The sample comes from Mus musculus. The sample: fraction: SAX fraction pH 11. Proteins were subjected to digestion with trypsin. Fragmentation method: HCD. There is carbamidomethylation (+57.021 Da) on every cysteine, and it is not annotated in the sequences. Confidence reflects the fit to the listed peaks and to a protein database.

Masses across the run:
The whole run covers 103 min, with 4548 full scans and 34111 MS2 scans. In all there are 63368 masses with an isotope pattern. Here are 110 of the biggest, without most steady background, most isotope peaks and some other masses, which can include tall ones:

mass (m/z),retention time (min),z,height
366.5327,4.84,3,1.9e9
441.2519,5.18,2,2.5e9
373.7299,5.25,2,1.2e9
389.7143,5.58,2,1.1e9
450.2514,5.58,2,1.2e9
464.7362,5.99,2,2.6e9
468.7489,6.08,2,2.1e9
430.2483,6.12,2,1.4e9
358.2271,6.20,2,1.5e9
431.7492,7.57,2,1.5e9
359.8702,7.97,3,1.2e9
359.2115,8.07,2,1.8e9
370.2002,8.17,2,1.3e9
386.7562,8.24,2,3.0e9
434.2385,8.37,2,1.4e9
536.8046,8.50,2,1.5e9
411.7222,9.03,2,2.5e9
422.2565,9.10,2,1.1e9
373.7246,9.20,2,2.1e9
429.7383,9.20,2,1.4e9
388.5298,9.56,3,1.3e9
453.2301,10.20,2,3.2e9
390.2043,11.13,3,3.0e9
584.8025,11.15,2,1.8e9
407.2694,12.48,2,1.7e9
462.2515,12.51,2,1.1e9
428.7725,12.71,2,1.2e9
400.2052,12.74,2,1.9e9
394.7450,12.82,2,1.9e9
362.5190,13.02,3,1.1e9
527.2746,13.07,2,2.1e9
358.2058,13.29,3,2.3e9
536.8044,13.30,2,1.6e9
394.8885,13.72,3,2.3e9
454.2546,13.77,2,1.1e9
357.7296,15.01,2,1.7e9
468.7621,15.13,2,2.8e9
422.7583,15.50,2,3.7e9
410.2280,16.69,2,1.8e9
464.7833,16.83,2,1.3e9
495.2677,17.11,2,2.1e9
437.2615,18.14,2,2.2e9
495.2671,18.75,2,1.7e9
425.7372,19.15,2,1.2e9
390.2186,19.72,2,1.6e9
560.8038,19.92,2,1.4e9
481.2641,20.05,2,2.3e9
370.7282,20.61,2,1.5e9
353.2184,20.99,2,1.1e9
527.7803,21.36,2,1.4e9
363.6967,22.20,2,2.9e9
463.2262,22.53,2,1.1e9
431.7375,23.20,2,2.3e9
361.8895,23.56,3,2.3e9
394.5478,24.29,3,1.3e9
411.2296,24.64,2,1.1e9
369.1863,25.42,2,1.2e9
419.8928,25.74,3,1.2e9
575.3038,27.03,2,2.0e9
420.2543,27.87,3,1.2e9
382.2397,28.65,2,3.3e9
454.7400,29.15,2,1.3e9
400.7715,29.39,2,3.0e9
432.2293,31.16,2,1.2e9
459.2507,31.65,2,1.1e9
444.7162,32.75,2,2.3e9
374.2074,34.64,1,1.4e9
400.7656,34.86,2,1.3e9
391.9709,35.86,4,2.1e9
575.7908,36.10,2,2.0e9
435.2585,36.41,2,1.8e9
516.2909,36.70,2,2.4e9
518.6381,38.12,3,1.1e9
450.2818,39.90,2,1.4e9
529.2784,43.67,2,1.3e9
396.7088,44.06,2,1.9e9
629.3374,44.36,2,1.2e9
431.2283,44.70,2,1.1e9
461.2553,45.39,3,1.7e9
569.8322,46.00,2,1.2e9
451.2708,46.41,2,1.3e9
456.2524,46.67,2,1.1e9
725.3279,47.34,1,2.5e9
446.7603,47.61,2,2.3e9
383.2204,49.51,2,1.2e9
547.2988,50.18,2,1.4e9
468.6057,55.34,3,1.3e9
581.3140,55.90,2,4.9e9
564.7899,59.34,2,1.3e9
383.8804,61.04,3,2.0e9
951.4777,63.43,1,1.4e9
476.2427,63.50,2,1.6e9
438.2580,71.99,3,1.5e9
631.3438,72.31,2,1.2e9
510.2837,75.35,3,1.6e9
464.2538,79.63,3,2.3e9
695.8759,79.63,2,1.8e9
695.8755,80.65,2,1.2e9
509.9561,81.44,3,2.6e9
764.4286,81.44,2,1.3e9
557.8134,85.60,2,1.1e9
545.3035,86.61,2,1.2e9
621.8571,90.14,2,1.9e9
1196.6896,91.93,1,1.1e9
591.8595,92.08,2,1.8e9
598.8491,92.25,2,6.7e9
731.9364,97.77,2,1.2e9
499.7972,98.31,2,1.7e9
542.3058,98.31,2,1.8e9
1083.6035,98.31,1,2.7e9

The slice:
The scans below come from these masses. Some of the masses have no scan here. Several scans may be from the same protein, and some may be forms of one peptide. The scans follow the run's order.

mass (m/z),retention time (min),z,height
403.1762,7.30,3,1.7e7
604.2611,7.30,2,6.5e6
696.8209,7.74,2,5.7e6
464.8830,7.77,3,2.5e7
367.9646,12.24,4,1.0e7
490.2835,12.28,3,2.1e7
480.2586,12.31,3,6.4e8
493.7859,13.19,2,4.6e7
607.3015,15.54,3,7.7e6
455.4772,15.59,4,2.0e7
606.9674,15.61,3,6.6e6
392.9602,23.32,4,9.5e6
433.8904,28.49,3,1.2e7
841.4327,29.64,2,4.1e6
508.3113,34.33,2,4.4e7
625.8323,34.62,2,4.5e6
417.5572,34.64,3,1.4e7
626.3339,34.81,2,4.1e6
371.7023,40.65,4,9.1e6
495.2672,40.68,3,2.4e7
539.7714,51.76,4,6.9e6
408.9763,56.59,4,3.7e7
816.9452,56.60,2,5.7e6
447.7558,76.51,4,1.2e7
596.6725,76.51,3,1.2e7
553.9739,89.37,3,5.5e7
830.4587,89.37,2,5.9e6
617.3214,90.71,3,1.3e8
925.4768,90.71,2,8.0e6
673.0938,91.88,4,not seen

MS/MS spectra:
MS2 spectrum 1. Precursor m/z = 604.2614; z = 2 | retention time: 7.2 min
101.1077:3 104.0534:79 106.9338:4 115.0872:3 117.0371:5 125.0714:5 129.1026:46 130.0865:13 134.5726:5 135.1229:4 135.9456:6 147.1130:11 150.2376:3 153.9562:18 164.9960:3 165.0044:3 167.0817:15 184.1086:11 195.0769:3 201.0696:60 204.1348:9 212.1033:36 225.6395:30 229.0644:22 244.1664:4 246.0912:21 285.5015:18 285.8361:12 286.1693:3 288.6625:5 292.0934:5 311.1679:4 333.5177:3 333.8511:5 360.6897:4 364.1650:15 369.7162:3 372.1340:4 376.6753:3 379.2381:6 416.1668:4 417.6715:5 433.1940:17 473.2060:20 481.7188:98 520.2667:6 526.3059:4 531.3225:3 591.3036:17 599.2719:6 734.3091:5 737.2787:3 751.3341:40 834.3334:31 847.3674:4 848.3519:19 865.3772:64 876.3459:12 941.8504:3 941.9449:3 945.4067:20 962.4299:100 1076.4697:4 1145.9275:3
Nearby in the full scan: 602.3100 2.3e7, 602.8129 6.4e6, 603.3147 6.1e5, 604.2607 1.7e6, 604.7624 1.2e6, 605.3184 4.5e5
Best match: MNPNCARCGK
Assignment confidence: very strong, 99%
From: LIM and SH3 domain protein 1 (Lasp1, Q61792)
Explained peaks:
147.1130: y_1 +K
204.1348: y_2 +G
364.1650: y_3 +C
520.2667: y_4 +R
591.3036: y_5 +A
751.3341: y_6 +C
865.3772: y_7 +N
433.1940: y_7(2+)
962.4299: y_8 +P
481.7188: y_8(2+)
1076.4697: y_9 +N
246.0912: b_2 +MN
129.1026: y_1-18
130.0865: y_1-17
734.3091: y_6-17
848.3519: y_7-17
945.4067: y_8-17
473.2060: y_8-17(2+)
229.0644: b_2-17
184.1086: internal NP-28
212.1033: internal NP
372.1340: internal PNC
599.2719: internal PNCAR
101.1077: immonium K
104.0534: immonium M

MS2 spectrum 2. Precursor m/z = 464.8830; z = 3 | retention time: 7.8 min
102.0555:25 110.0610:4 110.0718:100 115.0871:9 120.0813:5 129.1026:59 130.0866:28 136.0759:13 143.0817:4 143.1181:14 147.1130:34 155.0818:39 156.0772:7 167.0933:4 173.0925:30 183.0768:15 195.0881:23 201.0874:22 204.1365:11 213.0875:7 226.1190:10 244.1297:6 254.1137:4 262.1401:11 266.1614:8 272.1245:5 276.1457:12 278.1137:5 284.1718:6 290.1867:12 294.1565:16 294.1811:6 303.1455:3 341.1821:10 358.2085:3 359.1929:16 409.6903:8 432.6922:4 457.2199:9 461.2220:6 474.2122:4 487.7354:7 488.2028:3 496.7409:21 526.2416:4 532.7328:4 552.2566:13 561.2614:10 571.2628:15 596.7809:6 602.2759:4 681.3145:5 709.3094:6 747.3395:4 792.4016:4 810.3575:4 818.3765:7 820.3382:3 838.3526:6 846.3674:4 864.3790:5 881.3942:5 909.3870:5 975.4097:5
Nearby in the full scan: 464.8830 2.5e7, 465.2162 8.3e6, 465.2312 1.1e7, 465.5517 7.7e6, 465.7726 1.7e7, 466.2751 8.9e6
Best match: EAAEAYRASCHK
Assignment confidence: very strong, 99%
From: N-alpha-acetyltransferase 15, NatA auxiliary subunit (Naa15, Q80UM3)
Explained peaks:
147.1130: y_1 +K
284.1718: y_2 +H
602.2759: y_5 +ASC
461.2220: y_7(2+) +YR
496.7409: y_8(2+) +A
561.2614: y_9(2+) +E
596.7809: y_10(2+) +A
201.0874: b_2 +EA
272.1245: b_3 +A
129.1026: y_1-18
130.0866: y_1-17
266.1614: y_2-18
487.7354: y_8-18(2+)
552.2566: y_9-18(2+)
183.0768: b_2-18
254.1137: b_3-18
102.0555: a_1
173.0925: a_2
244.1297: a_3
115.0871: internal AA-28
143.0817: internal AA
110.0718: immonium H
136.0759: immonium Y
Likely co-fragmented peptide: HGVYNPNK (2+), giving b_2 195.0881, b_3 294.1565, y_3 358.2085, b_4 457.2199, b_5 571.2628

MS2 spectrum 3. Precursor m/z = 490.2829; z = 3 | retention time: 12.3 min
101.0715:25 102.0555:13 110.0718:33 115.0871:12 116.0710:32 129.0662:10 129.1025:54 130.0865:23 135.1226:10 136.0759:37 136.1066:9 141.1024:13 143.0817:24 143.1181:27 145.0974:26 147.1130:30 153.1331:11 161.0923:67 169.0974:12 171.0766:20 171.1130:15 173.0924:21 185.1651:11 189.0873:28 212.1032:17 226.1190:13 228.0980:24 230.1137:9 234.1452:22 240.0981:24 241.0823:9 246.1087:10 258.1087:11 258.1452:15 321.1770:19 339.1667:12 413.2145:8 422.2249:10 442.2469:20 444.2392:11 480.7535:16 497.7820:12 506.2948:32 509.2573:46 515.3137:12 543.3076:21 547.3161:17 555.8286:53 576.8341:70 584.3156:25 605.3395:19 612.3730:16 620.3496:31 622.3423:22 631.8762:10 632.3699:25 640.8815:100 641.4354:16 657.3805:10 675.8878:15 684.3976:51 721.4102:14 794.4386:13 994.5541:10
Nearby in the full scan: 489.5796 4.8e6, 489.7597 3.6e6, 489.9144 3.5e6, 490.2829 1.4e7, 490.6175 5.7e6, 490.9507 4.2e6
Best match: TSGLVSLHSRRGAK
Assignment confidence: strong, 90%
From: cGMP-dependent protein kinase 2 (Prkg2, Q61410)
Explained peaks:
147.1130: y_1 +K
506.2948: y_9(2+)
555.8286: y_10(2+) +V
612.3730: y_11(2+) +L
640.8815: y_12(2+) +G
684.3976: y_13(2+) +S
189.0873: b_2 +TS
246.1087: b_3 +G
129.1025: y_1-18
130.0865: y_1-17
258.1452: y_3-17
657.3805: y_6-17
794.4386: y_7-17
994.5541: y_9-17
497.7820: y_9-17(2+)
547.3161: y_10-17(2+)
631.8762: y_12-18(2+)
632.3699: y_12-17(2+)
675.8878: y_13-17(2+)
171.0766: b_2-18
228.0980: b_3-18
161.0923: a_2
101.0715: internal GA-28
129.0662: internal GA
143.1181: internal GL-28
171.1130: internal GL
110.0718: immonium H

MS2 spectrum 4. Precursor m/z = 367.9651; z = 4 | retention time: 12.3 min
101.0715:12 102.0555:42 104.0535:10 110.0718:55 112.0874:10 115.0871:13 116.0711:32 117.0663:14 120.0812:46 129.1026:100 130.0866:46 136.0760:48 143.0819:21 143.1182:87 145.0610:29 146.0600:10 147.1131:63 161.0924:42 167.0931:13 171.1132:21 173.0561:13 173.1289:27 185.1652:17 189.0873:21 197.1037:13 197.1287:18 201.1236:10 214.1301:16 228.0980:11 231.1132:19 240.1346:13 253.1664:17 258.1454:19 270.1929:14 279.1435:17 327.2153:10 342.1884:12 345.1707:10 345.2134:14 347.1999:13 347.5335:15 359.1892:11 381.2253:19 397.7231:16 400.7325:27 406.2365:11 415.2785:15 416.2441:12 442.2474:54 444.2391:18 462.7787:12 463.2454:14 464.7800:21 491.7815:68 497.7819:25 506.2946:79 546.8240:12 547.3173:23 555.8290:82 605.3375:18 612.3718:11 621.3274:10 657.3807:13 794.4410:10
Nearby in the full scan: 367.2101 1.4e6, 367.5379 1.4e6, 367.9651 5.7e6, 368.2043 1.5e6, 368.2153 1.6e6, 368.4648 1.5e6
Same neutral mass as scan 3, in a different charge state and at about the same time. Shared peaks include scan 3's b_2, y_1, y_9(2+), y_10(2+) and y_11(2+).
Best match: TSGLVSLHSRRGAK
Assignment confidence: very strong, 99%
From: cGMP-dependent protein kinase 2 (Prkg2, Q61410)
Explained peaks:
147.1131: y_1 +K
406.2365: y_7(2+)
462.7787: y_8(2+) +L
506.2946: y_9(2+) +S
555.8290: y_10(2+) +V
612.3718: y_11(2+) +L
189.0873: b_2 +TS
359.1892: b_4 +GL
129.1026: y_1-18
130.0866: y_1-17
201.1236: y_2-17
258.1454: y_3-17
657.3807: y_6-17
794.4410: y_7-17
397.7231: y_7-17(2+)
497.7819: y_9-17(2+)
546.8240: y_10-18(2+)
547.3173: y_10-17(2+)
228.0980: b_3-18
161.0924: a_2
110.0718: immonium H
112.0874: immonium R-17

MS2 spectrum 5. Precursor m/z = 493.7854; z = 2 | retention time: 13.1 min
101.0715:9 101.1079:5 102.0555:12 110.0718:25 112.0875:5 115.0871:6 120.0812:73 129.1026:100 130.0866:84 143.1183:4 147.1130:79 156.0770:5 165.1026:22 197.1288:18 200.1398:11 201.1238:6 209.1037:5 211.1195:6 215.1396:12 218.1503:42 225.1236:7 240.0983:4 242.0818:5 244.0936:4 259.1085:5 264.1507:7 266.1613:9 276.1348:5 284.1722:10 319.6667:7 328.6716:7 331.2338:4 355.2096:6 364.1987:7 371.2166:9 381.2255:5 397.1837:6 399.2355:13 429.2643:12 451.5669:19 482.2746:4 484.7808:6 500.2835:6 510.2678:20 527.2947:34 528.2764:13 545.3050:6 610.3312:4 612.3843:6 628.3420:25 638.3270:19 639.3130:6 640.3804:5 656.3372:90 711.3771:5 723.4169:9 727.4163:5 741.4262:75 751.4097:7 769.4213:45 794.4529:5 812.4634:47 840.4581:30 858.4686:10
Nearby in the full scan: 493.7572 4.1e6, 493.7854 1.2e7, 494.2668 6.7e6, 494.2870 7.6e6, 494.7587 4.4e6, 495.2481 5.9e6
Best match: ELREQLAK
Assignment confidence: very strong, 99%
From: cGMP-dependent protein kinase 2 (Prkg2, Q61410)
Explained peaks:
147.1130: y_1 +K
218.1503: y_2 +A
331.2338: y_3 +L
429.2643: y_7(2+)
399.2355: b_3 +ELR
528.2764: b_4 +E
656.3372: b_5 +Q
328.6716: b_5(2+)
769.4213: b_6 +L
840.4581: b_7 +A
129.1026: y_1-18
130.0866: y_1-17
200.1398: y_2-18
201.1238: y_2-17
727.4163: y_6-17
225.1236: b_2-18
381.2255: b_3-18
510.2678: b_4-18
638.3270: b_5-18
639.3130: b_5-17
319.6667: b_5-18(2+)
751.4097: b_6-18
102.0555: a_1
215.1396: a_2
500.2835: a_4
628.3420: a_5
741.4262: a_6
812.4634: a_7
484.7808: precursor-18(2+)
527.2947: internal LREQ
101.0715: immonium Q
101.1079: immonium K
112.0875: immonium R-17

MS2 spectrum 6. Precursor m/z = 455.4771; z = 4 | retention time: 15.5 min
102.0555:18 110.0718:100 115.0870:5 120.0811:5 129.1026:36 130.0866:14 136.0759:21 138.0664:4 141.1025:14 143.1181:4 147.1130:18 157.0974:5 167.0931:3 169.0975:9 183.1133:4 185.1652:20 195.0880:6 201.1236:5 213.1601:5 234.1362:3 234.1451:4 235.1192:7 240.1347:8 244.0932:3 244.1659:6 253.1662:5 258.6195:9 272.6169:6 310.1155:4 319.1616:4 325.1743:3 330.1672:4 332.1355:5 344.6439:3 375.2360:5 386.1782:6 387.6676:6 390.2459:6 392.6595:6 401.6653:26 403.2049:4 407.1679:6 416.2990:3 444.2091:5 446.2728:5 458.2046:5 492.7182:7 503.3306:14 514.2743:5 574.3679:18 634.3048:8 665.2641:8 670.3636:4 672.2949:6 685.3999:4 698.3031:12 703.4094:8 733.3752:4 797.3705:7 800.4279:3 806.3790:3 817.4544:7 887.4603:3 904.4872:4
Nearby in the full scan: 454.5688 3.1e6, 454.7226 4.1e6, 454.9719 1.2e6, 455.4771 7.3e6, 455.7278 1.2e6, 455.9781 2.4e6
Best match: HPDGHSGNLSNEALRSK
Assignment confidence: very strong, 99%
From: cGMP-dependent protein kinase 2 (Prkg2, Q61410)
Explained peaks:
147.1130: y_1 +K
234.1451: y_2 +S
390.2459: y_3 +R
503.3306: y_4 +L
574.3679: y_5 +A
703.4094: y_6 +E
817.4544: y_7 +N
904.4872: y_8 +S
235.1192: b_2 +HP
407.1679: b_4 +DG
272.6169: b_5(2+) +H
344.6439: b_7(2+) +SG
401.6653: b_8(2+) +N
458.2046: b_9(2+) +L
129.1026: y_1-18
130.0866: y_1-17
685.3999: y_6-18
800.4279: y_7-17
887.4603: y_8-17
332.1355: b_3-18
392.6595: b_8-18(2+)
492.7182: b_10-18(2+)
167.0931: internal GH-28
183.1133: internal LS-18
195.0880: internal GH
201.1236: internal LS
244.0932: internal NE
310.1155: internal DGH
444.2091: internal LSNE
102.0555: immonium E
110.0718: immonium H

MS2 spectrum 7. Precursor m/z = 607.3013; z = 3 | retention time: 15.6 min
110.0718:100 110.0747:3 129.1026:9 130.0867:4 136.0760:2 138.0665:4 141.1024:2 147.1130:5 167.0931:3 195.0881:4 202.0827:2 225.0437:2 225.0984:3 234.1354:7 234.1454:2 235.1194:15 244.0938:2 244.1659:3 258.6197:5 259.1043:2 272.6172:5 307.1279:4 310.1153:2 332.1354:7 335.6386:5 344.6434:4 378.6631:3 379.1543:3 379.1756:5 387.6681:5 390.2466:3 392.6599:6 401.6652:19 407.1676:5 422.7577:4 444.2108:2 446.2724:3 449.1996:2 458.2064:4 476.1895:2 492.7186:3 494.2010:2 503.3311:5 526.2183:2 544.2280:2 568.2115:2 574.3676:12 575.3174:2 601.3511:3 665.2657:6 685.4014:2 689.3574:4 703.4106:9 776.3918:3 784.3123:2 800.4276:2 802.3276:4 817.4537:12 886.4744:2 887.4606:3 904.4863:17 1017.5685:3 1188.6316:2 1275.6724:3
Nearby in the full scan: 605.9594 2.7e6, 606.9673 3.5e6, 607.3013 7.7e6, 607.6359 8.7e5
Best match: HPDGHSGNLSNEALRSK at M+1
Assignment confidence: very strong, 99%
From: cGMP-dependent protein kinase 2 (Prkg2, Q61410)
Explained peaks:
147.1130: y_1 +K
234.1454: y_2 +S
390.2466: y_3 +R
503.3311: y_4 +L
574.3676: y_5 +A
703.4106: y_6 +E
817.4537: y_7 +N
904.4863: y_8 +S
1017.5685: y_9 +L
1188.6316: y_11 +GN
1275.6724: y_12 +S
235.1194: b_2 +HP
407.1676: b_4 +DG
544.2280: b_5 +H
272.6172: b_5(2+)
344.6434: b_7(2+) +SG
802.3276: b_8 +N
401.6652: b_8(2+)
458.2064: b_9(2+) +L
129.1026: y_1-18
130.0867: y_1-17
685.4014: y_6-18
800.4276: y_7-17
886.4744: y_8-18
887.4606: y_8-17
332.1354: b_3-18
526.2183: b_5-18
307.1279: b_6-18(2+)
335.6386: b_7-18(2+)
784.3123: b_8-18
392.6599: b_8-18(2+)
449.1996: b_9-18(2+)
492.7186: b_10-18(2+)
379.1756: a_4
167.0931: internal GH-28
195.0881: internal GH
202.0827: internal SN
225.0984: internal HS
244.0938: internal NE
259.1043: internal SGN
310.1153: internal DGH
444.2108: internal LSNE
494.2010: internal PDGHS
110.0718: immonium H

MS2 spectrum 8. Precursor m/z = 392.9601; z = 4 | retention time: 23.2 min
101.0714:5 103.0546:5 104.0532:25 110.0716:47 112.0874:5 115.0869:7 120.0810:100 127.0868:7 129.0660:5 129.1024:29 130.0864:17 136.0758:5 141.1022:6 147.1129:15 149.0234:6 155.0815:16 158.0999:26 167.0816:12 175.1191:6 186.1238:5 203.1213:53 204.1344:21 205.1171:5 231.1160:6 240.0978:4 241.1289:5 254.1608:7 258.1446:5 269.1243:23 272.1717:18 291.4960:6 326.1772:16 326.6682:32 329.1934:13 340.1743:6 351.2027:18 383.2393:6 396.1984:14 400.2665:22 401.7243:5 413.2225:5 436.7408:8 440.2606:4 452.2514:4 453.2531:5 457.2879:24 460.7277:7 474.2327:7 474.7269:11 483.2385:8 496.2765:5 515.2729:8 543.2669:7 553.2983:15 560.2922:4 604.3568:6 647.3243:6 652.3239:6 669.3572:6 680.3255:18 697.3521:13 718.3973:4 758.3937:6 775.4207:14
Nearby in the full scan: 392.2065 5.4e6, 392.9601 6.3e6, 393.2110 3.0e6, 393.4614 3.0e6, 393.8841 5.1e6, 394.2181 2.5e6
Best match: QQRFHPGNFGPRK
Assignment confidence: very strong, 99%
From: Small ribosomal subunit protein mS25 (Mrps25, Q9D125)
Explained peaks:
147.1129: y_1 +K
400.2665: y_3 +PR
457.2879: y_4 +G
604.3568: y_5 +F
718.3973: y_6 +N
775.4207: y_7 +G
436.7408: y_8(2+) +P
291.4960: y_8(3+)
413.2225: b_3 +QQR
560.2922: b_4 +F
697.3521: b_5 +H
483.2385: b_8(2+) +PGN
129.1024: y_1-18
130.0864: y_1-17
383.2393: y_3-17
440.2606: y_4-17
758.3937: y_7-17
240.0978: b_2-17
396.1984: b_3-17
543.2669: b_4-17
680.3255: b_5-17
340.1743: b_5-18(2+)
474.2327: b_8-18(2+)
474.7269: b_8-17(2+)
101.0714: a_1
669.3572: a_5
127.0868: internal PG-28
155.0815: internal PG
254.1608: internal PR
269.1243: internal PGN
110.0716: immonium H
112.0874: immonium R-17
120.0810: immonium F

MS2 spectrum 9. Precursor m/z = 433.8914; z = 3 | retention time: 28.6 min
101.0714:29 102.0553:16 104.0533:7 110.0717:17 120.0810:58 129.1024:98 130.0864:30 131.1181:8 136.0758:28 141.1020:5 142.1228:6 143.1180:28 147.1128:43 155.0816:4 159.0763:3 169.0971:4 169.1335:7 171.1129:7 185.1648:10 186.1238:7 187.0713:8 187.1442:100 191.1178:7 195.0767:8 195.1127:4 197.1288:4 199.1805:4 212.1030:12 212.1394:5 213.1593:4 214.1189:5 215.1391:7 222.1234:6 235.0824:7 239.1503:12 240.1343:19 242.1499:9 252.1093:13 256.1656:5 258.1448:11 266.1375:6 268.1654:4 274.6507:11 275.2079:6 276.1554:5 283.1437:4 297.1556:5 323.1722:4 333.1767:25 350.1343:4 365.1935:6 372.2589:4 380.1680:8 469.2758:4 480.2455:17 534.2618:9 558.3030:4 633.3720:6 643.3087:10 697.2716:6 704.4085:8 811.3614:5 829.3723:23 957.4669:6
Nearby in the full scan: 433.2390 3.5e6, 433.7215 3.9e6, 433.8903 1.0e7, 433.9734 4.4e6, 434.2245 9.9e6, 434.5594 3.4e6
Best match: TLQKGEYFGEK
Assignment confidence: very strong, 99%
From: cGMP-dependent protein kinase 2 (Prkg2, Q61410)
Explained peaks:
147.1128: y_1 +K
276.1554: y_2 +E
333.1767: y_3 +G
480.2455: y_4 +F
643.3087: y_5 +Y
829.3723: y_7 +GE
957.4669: y_8 +K
215.1391: b_2 +TL
129.1024: y_1-18
130.0864: y_1-17
258.1448: y_2-18
811.3614: y_7-18
534.2618: y_9-18(2+)
197.1288: b_2-18
187.1442: a_2
159.0763: internal GE-28
186.1238: internal KG
187.0713: internal GE
242.1499: internal LQ
350.1343: internal GEY
101.0714: immonium Q
102.0553: immonium E
120.0810: immonium F
136.0758: immonium Y

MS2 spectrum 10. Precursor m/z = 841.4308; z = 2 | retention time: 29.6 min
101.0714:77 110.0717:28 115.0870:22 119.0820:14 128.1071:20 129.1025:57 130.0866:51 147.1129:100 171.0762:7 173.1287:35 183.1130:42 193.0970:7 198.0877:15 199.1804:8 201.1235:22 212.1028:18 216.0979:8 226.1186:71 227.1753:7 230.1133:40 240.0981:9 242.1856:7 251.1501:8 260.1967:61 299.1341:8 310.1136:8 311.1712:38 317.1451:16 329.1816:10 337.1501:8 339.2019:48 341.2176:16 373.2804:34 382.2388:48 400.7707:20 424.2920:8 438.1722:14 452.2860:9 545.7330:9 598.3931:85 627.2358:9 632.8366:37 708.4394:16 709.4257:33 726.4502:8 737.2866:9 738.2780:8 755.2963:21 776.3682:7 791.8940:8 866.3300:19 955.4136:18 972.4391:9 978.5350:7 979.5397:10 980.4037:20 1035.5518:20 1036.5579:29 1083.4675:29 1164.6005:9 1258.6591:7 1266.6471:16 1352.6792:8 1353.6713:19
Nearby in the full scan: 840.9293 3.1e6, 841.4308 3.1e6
Best match: VTQSTEGHDQPQLIK at M+1
Assignment confidence: very strong, 99%
From: cGMP-dependent protein kinase 2 (Prkg2, Q61410)
Explained peaks:
147.1129: y_1 +K
260.1967: y_2 +I
373.2804: y_3 +L
598.3931: y_5 +PQ
726.4502: y_6 +Q
978.5350: y_8 +HD
1035.5518: y_9 +G
1164.6005: y_10 +E
1352.6792: y_12 +ST
201.1235: b_2 +VT
329.1816: b_3 +Q
955.4136: b_9
1083.4675: b_10 +Q
129.1025: y_1-18
130.0866: y_1-17
242.1856: y_2-18
709.4257: y_6-17
183.1130: b_2-18
311.1712: b_3-18
173.1287: a_2
198.0877: internal QS-18
199.1804: internal LI-28
212.1028: internal TQ-18
216.0979: internal QS
226.1186: internal QP
227.1753: internal LI
230.1133: internal TQ
299.1341: internal TQS-18
310.1136: internal GHD
317.1451: internal TQS
339.2019: internal PQL
438.1722: internal GHDQ
452.2860: internal PQLI
101.0714: immonium Q
110.0717: immonium H
979.5397: y_8 13C
1036.5579: y_9 13C
1353.6713: y_12 13C

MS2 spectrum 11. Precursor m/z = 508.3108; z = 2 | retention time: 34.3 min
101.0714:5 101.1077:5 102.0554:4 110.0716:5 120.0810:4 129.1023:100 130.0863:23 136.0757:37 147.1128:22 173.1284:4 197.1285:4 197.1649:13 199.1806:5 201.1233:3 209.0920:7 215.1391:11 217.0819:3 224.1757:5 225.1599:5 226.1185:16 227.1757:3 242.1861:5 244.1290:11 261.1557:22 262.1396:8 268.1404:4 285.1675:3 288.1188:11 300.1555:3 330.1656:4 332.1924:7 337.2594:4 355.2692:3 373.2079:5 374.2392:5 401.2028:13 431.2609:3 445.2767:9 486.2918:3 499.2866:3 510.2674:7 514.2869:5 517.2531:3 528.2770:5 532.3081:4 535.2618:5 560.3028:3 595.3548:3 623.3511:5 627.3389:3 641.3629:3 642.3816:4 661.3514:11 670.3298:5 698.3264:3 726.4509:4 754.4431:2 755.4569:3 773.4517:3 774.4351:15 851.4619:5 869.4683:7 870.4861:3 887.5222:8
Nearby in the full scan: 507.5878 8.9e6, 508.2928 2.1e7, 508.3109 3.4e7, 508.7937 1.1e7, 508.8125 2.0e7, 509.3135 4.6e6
Best match: KLITDALNK
Assignment confidence: very strong, 99%
From: cGMP-dependent protein kinase 2 (Prkg2, Q61410)
Explained peaks:
147.1128: y_1 +K
261.1557: y_2 +N
374.2392: y_3 +L
445.2767: y_4 +A
560.3028: y_5 +D
661.3514: y_6 +T
774.4351: y_7 +I
887.5222: y_8 +L
242.1861: b_2 +KL
355.2692: b_3 +I
642.3816: b_6 +TDA
129.1023: y_1-18
130.0863: y_1-17
244.1290: y_2-17
870.4861: y_8-17
224.1757: b_2-18
225.1599: b_2-17
337.2594: b_3-18
101.1077: a_1
288.1188: internal TDA
300.1555: internal DAL
330.1656: internal ITD
401.2028: internal ITDA
Likely co-fragmented peptide: ELERLIDK (2+), giving y_2 262.1396, b_4 528.2770, b_5 641.3629, b_6 754.4431, y_6 773.4517, b_7 869.4683

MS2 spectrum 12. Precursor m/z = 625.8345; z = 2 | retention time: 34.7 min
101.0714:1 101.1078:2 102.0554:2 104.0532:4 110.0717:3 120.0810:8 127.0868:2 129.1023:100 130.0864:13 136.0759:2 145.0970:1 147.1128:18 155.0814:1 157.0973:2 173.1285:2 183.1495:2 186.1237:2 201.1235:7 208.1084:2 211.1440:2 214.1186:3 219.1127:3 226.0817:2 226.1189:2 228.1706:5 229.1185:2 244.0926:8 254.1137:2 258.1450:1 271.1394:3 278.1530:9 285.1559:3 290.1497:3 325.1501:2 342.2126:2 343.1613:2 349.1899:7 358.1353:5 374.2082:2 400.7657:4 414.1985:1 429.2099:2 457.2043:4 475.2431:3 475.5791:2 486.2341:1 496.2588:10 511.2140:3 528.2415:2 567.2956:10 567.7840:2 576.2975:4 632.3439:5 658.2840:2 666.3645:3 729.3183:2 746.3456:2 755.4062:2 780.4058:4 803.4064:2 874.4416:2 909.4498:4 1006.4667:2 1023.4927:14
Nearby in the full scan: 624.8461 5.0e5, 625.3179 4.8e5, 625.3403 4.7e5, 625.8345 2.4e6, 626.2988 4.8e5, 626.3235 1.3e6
Best match: VKNENVAFAMK
Assignment confidence: very strong, 99%
From: cGMP-dependent protein kinase 2 (Prkg2, Q61410)
Explained peaks:
147.1128: y_1 +K
278.1530: y_2 +M
349.1899: y_3 +A
496.2588: y_4 +F
567.2956: y_5 +A
666.3645: y_6 +V
780.4058: y_7 +N
909.4498: y_8 +E
1023.4927: y_9 +N
576.2975: y_10(2+) +K
228.1706: b_2 +VK
342.2126: b_3 +N
755.4062: b_7
129.1023: y_1-18
130.0864: y_1-17
1006.4667: y_9-17
567.7840: y_10-17(2+)
211.1440: b_2-17
285.1559: internal NVA
290.1497: internal AFA
325.1501: internal ENV-18
343.1613: internal ENV
358.1353: internal NEN
414.1985: internal ENVA
457.2043: internal NENV
486.2341: internal KNEN
101.1078: immonium K
102.0554: immonium E
104.0532: immonium M
120.0810: immonium F

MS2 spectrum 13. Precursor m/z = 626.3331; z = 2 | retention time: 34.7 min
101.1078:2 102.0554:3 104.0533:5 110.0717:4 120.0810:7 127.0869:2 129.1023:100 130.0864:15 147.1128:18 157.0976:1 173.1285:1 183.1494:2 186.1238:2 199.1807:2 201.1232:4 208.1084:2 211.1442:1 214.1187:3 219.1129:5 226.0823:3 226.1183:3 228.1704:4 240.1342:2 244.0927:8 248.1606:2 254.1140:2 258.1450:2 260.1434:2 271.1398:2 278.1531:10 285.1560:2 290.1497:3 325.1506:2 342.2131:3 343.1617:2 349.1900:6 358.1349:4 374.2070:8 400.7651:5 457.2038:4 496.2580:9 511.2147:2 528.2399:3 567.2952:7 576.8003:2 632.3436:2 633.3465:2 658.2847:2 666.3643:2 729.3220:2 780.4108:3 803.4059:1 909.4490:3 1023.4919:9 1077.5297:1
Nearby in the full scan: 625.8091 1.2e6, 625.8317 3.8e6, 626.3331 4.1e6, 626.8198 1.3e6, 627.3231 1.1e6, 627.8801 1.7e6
Best match: VKNENVAFAMK at M+1
Assignment confidence: very strong, 99%
From: cGMP-dependent protein kinase 2 (Prkg2, Q61410)
Explained peaks:
147.1128: y_1 +K
278.1531: y_2 +M
349.1900: y_3 +A
496.2580: y_4 +F
567.2952: y_5 +A
666.3643: y_6 +V
780.4108: y_7 +N
909.4490: y_8 +E
1023.4919: y_9 +N
228.1704: b_2 +VK
342.2131: b_3 +N
129.1023: y_1-18
130.0864: y_1-17
260.1434: y_2-18
211.1442: b_2-17
285.1560: internal NVA
290.1497: internal AFA
325.1506: internal ENV-18
343.1617: internal ENV
358.1349: internal NEN
457.2038: internal NENV
101.1078: immonium K
102.0554: immonium E
104.0533: immonium M
120.0810: immonium F

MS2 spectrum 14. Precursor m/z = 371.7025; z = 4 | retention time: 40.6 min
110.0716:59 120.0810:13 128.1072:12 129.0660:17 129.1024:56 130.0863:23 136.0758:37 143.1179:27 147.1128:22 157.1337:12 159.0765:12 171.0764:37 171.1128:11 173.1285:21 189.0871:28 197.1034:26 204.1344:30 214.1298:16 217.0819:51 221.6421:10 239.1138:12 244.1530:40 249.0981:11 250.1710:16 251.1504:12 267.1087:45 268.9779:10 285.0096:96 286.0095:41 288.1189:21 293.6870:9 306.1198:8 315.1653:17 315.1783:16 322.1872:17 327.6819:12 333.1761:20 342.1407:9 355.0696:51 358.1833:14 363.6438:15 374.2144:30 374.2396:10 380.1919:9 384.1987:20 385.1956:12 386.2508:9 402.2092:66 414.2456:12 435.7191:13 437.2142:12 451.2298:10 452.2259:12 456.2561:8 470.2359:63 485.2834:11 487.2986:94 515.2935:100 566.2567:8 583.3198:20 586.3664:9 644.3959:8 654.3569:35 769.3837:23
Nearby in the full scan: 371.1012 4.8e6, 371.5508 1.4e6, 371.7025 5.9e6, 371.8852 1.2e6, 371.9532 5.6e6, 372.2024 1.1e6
Best match: GRTSLVTDAIHEGK
Assignment confidence: very strong, 99%
From: Butyrophilin-like protein 2 (Btnl2, O70355)
Explained peaks:
147.1128: y_1 +K
204.1344: y_2 +G
333.1761: y_3 +E
470.2359: y_4 +H
583.3198: y_5 +I
654.3569: y_6 +A
327.6819: y_6(2+)
769.3837: y_7 +D
385.1956: y_7(2+)
435.7191: y_8(2+) +T
214.1298: b_2 +GR
315.1783: b_3 +T
402.2092: b_4 +S
515.2935: b_5 +L
129.1024: y_1-18
130.0863: y_1-17
315.1653: y_3-18
452.2259: y_4-18
197.1034: b_2-17
384.1987: b_4-18
374.2144: a_4
487.2986: a_5
288.1189: internal TDA
322.1872: internal AIH
380.1919: internal IHE
437.2142: internal DAIH
451.2298: internal AIHE
110.0716: immonium H

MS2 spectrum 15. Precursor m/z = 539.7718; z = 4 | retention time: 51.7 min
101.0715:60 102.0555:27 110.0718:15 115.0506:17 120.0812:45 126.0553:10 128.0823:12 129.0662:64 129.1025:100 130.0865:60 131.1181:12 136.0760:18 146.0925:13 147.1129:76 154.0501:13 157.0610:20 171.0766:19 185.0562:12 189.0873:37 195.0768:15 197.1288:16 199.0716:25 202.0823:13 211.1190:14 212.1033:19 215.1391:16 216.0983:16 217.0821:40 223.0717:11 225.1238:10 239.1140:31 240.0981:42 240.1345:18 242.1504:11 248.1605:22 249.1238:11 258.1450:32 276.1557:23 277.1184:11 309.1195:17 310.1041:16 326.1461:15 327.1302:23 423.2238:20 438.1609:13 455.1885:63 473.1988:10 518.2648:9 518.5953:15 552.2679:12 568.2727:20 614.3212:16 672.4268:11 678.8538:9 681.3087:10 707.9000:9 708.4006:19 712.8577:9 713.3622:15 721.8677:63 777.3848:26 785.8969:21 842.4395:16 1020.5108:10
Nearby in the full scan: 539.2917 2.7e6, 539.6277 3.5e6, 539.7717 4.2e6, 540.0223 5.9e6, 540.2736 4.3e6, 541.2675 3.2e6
Best match: QQSELQSQVRYKEEFEK
Assignment confidence: very strong, 99%
From: LIM and SH3 domain protein 1 (Lasp1, Q61792)
Explained peaks:
147.1129: y_1 +K
276.1557: y_2 +E
423.2238: y_3 +F
552.2679: y_4 +E
681.3087: y_5 +E
614.3212: y_9(2+)
721.8677: y_11(2+) +SQ
785.8969: y_12(2+) +Q
842.4395: y_13(2+) +L
473.1988: b_4
129.1025: y_1-18
130.0865: y_1-17
258.1450: y_2-18
712.8577: y_11-18(2+)
777.3848: y_12-17(2+)
239.1140: b_2-18
240.0981: b_2-17
326.1461: b_3-18
327.1302: b_3-17
455.1885: b_4-18
568.2727: b_5-18
101.0715: a_1
189.0873: internal SE-28
199.0716: internal SE-18
216.0983: internal QS
217.0821: internal SE
242.1504: internal LQ
249.1238: internal EF-28
277.1184: internal EF
102.0555: immonium E
120.0812: immonium F
136.0760: immonium Y
713.3622: y_11-18(2+) 13C

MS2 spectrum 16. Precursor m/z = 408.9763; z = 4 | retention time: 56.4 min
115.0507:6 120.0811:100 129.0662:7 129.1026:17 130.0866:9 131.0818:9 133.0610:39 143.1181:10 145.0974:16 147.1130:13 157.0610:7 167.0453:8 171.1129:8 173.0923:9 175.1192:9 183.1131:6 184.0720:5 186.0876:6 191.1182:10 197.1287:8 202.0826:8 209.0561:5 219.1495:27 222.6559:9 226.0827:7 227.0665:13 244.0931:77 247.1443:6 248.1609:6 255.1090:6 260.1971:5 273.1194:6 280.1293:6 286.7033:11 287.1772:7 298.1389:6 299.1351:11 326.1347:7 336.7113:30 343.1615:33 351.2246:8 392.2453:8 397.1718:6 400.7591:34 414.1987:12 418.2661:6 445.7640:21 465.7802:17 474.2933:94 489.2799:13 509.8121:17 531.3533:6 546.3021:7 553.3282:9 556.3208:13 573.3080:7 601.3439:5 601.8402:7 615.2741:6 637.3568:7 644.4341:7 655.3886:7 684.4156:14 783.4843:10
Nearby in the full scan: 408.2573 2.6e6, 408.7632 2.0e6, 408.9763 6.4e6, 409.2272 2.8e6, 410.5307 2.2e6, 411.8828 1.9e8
Best match: DQVANSAFVERLRK
Assignment confidence: very strong, 99%
From: Heat shock protein HSP 90-alpha (Hsp90aa1, P07901)
Explained peaks:
147.1130: y_1 +K
286.7033: y_4(2+) +RLR
351.2246: y_5(2+) +E
400.7591: y_6(2+) +V
474.2933: y_7(2+) +F
509.8121: y_8(2+) +A
553.3282: y_9(2+) +S
244.0931: b_2 +DQ
343.1615: b_3 +V
414.1987: b_4 +A
615.2741: b_6 +NS
129.1026: y_1-18
130.0866: y_1-17
684.4156: y_5-17
783.4843: y_6-17
392.2453: y_6-17(2+)
465.7802: y_7-17(2+)
601.3439: y_10-18(2+)
601.8402: y_10-17(2+)
637.3568: y_11-17(2+)
226.0827: b_2-18
227.0665: b_2-17
326.1347: b_3-17
397.1718: b_4-17
143.1181: internal VA-28
171.1129: internal VA
184.0720: internal NS-18
186.0876: internal AN
202.0826: internal NS
219.1495: internal FV-28
247.1443: internal FV
255.1090: internal ANS-18
273.1194: internal ANS
120.0811: immonium F

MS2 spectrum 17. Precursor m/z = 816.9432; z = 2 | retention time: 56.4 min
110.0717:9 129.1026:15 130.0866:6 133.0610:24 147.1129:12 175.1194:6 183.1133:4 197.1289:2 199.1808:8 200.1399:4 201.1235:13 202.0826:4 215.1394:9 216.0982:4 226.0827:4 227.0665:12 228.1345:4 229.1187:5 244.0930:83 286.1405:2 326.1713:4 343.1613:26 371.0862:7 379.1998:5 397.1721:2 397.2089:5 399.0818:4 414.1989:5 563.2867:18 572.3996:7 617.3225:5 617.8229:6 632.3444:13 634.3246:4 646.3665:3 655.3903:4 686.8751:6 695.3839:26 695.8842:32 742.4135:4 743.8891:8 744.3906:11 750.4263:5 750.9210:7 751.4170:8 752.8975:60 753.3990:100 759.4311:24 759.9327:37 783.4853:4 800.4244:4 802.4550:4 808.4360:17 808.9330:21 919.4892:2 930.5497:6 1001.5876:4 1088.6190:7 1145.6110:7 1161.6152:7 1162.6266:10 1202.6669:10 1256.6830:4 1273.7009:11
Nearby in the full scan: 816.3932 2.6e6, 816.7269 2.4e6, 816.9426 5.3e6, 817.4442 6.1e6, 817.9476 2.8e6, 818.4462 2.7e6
Same neutral mass as scan 16, at another charge and at about the same time. Shared peaks include scan 16's b_2, b_3, b_4 and y_1.
Best match: DQVANSAFVERLRK
Assignment confidence: strong, 90%
From: Heat shock protein HSP 90-alpha (Hsp90aa1, P07901)
Explained peaks:
147.1129: y_1 +K
572.3996: y_4 +RLR
759.4311: y_13(2+)
244.0930: b_2 +DQ
343.1613: b_3 +V
414.1989: b_4 +A
743.8891: b_13(2+)
129.1026: y_1-18
130.0866: y_1-17
783.4853: y_6-17
930.5497: y_7-17
1001.5876: y_8-17
1088.6190: y_9-17
1202.6669: y_10-17
1273.7009: y_11-17
750.4263: y_13-18(2+)
750.9210: y_13-17(2+)
226.0827: b_2-18
227.0665: b_2-17
397.1721: b_4-17
216.0982: a_2
808.4360: precursor-17(2+)
744.3906: b_13(2+) 13C
751.4170: y_13-17(2+) 13C
759.9327: y_13(2+) 13C
808.9330: precursor-17(2+) 13C

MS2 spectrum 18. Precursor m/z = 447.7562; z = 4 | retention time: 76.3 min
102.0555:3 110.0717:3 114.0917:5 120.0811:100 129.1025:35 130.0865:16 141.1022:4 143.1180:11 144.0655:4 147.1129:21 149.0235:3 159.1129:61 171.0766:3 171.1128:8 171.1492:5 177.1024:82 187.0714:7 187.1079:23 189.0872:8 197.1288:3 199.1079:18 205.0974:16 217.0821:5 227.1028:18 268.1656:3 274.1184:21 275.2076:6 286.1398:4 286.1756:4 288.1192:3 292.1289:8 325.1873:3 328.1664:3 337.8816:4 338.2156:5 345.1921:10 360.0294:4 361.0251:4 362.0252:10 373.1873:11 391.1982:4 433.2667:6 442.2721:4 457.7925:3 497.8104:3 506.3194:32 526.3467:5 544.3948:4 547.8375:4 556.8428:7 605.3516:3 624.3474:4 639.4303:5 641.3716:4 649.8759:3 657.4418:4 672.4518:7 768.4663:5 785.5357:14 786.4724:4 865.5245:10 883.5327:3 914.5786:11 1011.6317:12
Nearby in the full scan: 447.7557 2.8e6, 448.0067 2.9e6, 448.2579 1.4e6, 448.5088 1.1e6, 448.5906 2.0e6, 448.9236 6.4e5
Best match: GFSVVADTPELQRIKK
Assignment confidence: very strong, 99%
From: LIM and SH3 domain protein 1 (Lasp1, Q61792)
Explained peaks:
147.1129: y_1 +K
275.2076: y_2 +K
544.3948: y_4 +RI
672.4518: y_5 +Q
785.5357: y_6 +L
914.5786: y_7 +E
457.7925: y_7(2+)
1011.6317: y_8 +P
506.3194: y_8(2+)
337.8816: y_8(3+)
556.8428: y_9(2+) +T
649.8759: y_11(2+) +AD
205.0974: b_2 +GF
292.1289: b_3 +S
391.1982: b_4 +V
129.1025: y_1-18
130.0865: y_1-17
497.8104: y_8-17(2+)
547.8375: y_9-18(2+)
605.3516: y_10-18(2+)
274.1184: b_3-18
373.1873: b_4-18
177.1024: a_2
143.1180: internal VA-28
159.1129: internal SV-28
171.1128: internal VA
187.0714: internal AD
187.1079: internal SV
189.0872: internal DT-28
199.1079: internal TP
217.0821: internal DT
227.1028: internal PE
268.1656: internal SVV-18
286.1398: internal VAD
286.1756: internal SVV
288.1192: internal ADT
526.3467: internal QRIK
624.3474: internal PELQR
102.0555: immonium E
120.0811: immonium F

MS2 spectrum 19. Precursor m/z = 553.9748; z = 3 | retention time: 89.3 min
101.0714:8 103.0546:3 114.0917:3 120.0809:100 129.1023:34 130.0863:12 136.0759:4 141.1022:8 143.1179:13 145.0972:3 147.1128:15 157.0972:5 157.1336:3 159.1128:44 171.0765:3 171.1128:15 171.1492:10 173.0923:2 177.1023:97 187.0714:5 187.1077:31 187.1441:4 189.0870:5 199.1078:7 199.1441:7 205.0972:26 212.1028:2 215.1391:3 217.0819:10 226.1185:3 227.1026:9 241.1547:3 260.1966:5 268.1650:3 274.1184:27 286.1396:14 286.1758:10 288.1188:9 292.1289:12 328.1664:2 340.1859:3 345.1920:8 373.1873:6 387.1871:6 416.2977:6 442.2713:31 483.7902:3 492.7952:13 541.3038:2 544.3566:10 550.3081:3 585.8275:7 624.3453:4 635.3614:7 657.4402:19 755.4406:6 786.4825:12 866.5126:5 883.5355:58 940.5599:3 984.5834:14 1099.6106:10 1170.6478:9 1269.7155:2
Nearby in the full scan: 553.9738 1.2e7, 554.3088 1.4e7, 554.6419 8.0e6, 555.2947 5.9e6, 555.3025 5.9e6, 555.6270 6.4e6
Relative to scan 18, the neutral mass is about 128.09 Da lighter. The peaks in common include that scan's b_2, b_3 and y_1. Shifted by that mass: scan 18's y_4 to 416.2977 (y_3 here), y_5 to 544.3566 (y_4 here), y_6 to 657.4402 (y_5 here), y_7 to 786.4825 (y_6 here), y_8 to 883.5355 (y_7 here).
Best match: GFSVVADTPELQRIK
Assignment confidence: very strong, 99%
From: LIM and SH3 domain protein 1 (Lasp1, Q61792)
Explained peaks:
147.1128: y_1 +K
260.1966: y_2 +I
416.2977: y_3 +R
544.3566: y_4 +Q
657.4402: y_5 +L
786.4825: y_6 +E
883.5355: y_7 +P
442.2713: y_7(2+)
984.5834: y_8 +T
492.7952: y_8(2+)
1099.6106: y_9 +D
550.3081: y_9(2+)
1170.6478: y_10 +A
585.8275: y_10(2+)
1269.7155: y_11 +V
635.3614: y_11(2+)
205.0972: b_2 +GF
292.1289: b_3 +S
129.1023: y_1-18
130.0863: y_1-17
866.5126: y_7-17
483.7902: y_8-18(2+)
541.3038: y_9-18(2+)
274.1184: b_3-18
373.1873: b_4-18
177.1023: a_2
143.1179: internal VA-28
159.1128: internal SV-28
171.1128: internal VA
171.1492: internal VV-28
187.0714: internal AD
187.1077: internal SV
189.0870: internal DT-28
199.1078: internal TP
199.1441: internal VV
217.0819: internal DT
227.1026: internal PE
268.1650: internal SVV-18
286.1396: internal VAD
286.1758: internal SVV
288.1188: internal ADT
340.1859: internal PEL
387.1871: internal VADT
624.3453: internal PELQR
101.0714: immonium Q
120.0809: immonium F

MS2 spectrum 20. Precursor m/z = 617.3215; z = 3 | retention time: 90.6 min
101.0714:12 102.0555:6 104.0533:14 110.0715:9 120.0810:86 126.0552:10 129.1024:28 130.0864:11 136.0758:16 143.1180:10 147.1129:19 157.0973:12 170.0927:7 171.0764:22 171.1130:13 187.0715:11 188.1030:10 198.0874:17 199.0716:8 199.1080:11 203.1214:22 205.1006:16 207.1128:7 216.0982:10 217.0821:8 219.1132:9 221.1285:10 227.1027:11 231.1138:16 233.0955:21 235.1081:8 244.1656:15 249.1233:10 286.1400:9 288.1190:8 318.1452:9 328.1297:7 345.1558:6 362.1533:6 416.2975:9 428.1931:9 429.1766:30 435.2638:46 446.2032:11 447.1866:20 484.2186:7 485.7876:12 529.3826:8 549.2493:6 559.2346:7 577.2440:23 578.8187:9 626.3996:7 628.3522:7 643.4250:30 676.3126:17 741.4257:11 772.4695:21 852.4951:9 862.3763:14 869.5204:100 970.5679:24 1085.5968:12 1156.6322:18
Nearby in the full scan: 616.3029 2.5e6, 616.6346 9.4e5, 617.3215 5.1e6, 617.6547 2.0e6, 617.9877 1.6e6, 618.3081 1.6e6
Best match: QSFTMVADTPENLRLK
Assignment confidence: very strong, 99%
From: LIM and SH3 domain protein 1 (Lasp1, Q61792)
Explained peaks:
147.1129: y_1 +K
416.2975: y_3 +RL
529.3826: y_4 +L
643.4250: y_5 +N
772.4695: y_6 +E
869.5204: y_7 +P
435.2638: y_7(2+)
970.5679: y_8 +T
485.7876: y_8(2+)
1085.5968: y_9 +D
1156.6322: y_10 +A
578.8187: y_10(2+)
628.3522: y_11(2+) +V
216.0982: b_2 +QS
129.1024: y_1-18
130.0864: y_1-17
626.3996: y_5-17
852.4951: y_7-17
198.0874: b_2-18
199.0716: b_2-17
345.1558: b_3-18
446.2032: b_4-18
447.1866: b_4-17
577.2440: b_5-18
676.3126: b_6-18
862.3763: b_8-18
101.0714: a_1
188.1030: a_2
143.1180: internal VA-28
171.1130: internal VA
187.0715: internal AD
199.1080: internal TP
205.1006: internal TM-28
207.1128: internal SF-28
217.0821: internal DT
221.1285: internal FT-28
227.1027: internal PE
231.1138: internal FT-18
233.0955: internal TM
235.1081: internal SF
249.1233: internal FT
286.1400: internal VAD
288.1190: internal ADT
102.0555: immonium E
104.0533: immonium M
120.0810: immonium F

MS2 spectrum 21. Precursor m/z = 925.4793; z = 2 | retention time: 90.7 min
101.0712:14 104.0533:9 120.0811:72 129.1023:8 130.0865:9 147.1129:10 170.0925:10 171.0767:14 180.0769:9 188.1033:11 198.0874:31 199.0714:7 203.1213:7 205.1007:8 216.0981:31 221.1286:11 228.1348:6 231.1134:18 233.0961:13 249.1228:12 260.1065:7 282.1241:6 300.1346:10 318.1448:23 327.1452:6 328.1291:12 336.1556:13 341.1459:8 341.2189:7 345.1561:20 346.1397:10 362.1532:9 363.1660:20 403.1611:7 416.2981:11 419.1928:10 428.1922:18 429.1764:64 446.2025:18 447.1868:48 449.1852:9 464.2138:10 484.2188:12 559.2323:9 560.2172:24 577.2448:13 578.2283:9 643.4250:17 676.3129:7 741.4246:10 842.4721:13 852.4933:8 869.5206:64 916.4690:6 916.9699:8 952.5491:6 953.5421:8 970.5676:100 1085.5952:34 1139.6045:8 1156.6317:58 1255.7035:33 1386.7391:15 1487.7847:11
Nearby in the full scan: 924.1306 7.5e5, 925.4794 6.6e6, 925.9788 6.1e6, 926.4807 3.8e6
The same neutral mass as scan 20, in a different charge state and at about the same time. The peaks in common include that scan's b_2, y_1, y_3, y_5, y_7, y_8, y_9 and y_10.
Best match: QSFTMVADTPENLRLK
Assignment confidence: very strong, 99%
From: LIM and SH3 domain protein 1 (Lasp1, Q61792)
Explained peaks:
147.1129: y_1 +K
416.2981: y_3 +RL
643.4250: y_5 +NL
869.5206: y_7 +PE
970.5676: y_8 +T
1085.5952: y_9 +D
1156.6317: y_10 +A
1255.7035: y_11 +V
1386.7391: y_12 +M
1487.7847: y_13 +T
216.0981: b_2 +QS
363.1660: b_3 +F
464.2138: b_4 +T
129.1023: y_1-18
130.0865: y_1-17
852.4933: y_7-17
952.5491: y_8-18
953.5421: y_8-17
1139.6045: y_10-17
198.0874: b_2-18
199.0714: b_2-17
345.1561: b_3-18
346.1397: b_3-17
446.2025: b_4-18
447.1868: b_4-17
577.2448: b_5-18
578.2283: b_5-17
676.3129: b_6-18
101.0712: a_1
188.1033: a_2
916.4690: precursor-18(2+)
916.9699: precursor-17(2+)
205.1007: internal TM-28
221.1286: internal FT-28
228.1348: internal NL
231.1134: internal FT-18
233.0961: internal TM
249.1228: internal FT
318.1448: internal SFT-18
336.1556: internal SFT
341.1459: internal PEN
104.0533: immonium M
120.0811: immonium F

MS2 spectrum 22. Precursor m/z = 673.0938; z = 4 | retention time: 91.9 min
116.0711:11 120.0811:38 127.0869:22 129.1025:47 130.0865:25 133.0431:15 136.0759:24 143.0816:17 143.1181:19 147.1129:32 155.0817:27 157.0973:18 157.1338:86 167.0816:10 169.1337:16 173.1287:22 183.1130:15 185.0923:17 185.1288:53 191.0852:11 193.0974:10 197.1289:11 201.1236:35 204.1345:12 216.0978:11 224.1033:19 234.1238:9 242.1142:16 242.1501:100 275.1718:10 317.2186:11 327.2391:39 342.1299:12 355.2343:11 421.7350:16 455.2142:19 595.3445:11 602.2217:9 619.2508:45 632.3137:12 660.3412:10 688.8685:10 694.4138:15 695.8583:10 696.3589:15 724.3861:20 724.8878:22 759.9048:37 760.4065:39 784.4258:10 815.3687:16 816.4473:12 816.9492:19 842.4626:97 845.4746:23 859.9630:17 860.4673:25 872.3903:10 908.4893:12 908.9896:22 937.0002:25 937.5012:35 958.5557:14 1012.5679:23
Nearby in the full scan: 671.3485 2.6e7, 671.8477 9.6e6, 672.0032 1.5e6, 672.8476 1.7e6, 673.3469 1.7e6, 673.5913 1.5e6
Best match: unknown

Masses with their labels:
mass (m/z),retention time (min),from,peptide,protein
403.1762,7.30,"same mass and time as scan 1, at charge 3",MNPNCARCGK,Lasp1
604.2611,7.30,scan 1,MNPNCARCGK,Lasp1
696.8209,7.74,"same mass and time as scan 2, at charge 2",EAAEAYRASCHK,Naa15
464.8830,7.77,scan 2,EAAEAYRASCHK,Naa15
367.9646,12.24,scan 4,TSGLVSLHSRRGAK,Prkg2
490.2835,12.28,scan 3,TSGLVSLHSRRGAK,Prkg2
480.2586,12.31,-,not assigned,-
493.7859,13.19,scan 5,ELREQLAK,Prkg2
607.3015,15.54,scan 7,HPDGHSGNLSNEALRSK at M+1,Prkg2
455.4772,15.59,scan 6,HPDGHSGNLSNEALRSK,Prkg2
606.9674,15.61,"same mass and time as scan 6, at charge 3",HPDGHSGNLSNEALRSK,Prkg2
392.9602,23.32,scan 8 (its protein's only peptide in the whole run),QQRFHPGNFGPRK,Mrps25 (rests on one peptide)
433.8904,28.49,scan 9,TLQKGEYFGEK,Prkg2
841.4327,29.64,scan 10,VTQSTEGHDQPQLIK at M+1,Prkg2
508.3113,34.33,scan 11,KLITDALNK,Prkg2
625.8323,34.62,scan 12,VKNENVAFAMK,Prkg2
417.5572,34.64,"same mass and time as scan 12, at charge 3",VKNENVAFAMK,Prkg2
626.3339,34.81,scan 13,VKNENVAFAMK at M+1,Prkg2
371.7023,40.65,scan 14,GRTSLVTDAIHEGK,Btnl2
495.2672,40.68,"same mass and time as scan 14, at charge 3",GRTSLVTDAIHEGK,Btnl2
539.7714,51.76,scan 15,QQSELQSQVRYKEEFEK,Lasp1
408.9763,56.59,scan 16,DQVANSAFVERLRK,Hsp90aa1
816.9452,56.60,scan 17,DQVANSAFVERLRK,Hsp90aa1
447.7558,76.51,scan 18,GFSVVADTPELQRIKK,Lasp1
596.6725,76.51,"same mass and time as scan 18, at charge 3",GFSVVADTPELQRIKK,Lasp1
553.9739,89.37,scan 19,GFSVVADTPELQRIK,Lasp1
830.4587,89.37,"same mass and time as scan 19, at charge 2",GFSVVADTPELQRIK,Lasp1
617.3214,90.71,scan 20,QSFTMVADTPENLRLK,Lasp1
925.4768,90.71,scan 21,QSFTMVADTPENLRLK,Lasp1
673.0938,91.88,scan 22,not assigned,-

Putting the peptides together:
- Scans 1, 15, 18, 19, 20 and 21: 5 peptides of LIM and SH3 domain protein 1 (Lasp1, Q61792). These scans cover residues 1-10, 60-92 and 97-112 of its 263 residues.
- Scans 3, 4, 5, 6, 7, 9, 10, 11, 12 and 13: 7 peptides of cGMP-dependent protein kinase 2 (Prkg2, Q61410). These scans cover residues 13-29, 53-60, 109-122, 157-165, 333-358 and 472-482 of its 762 residues.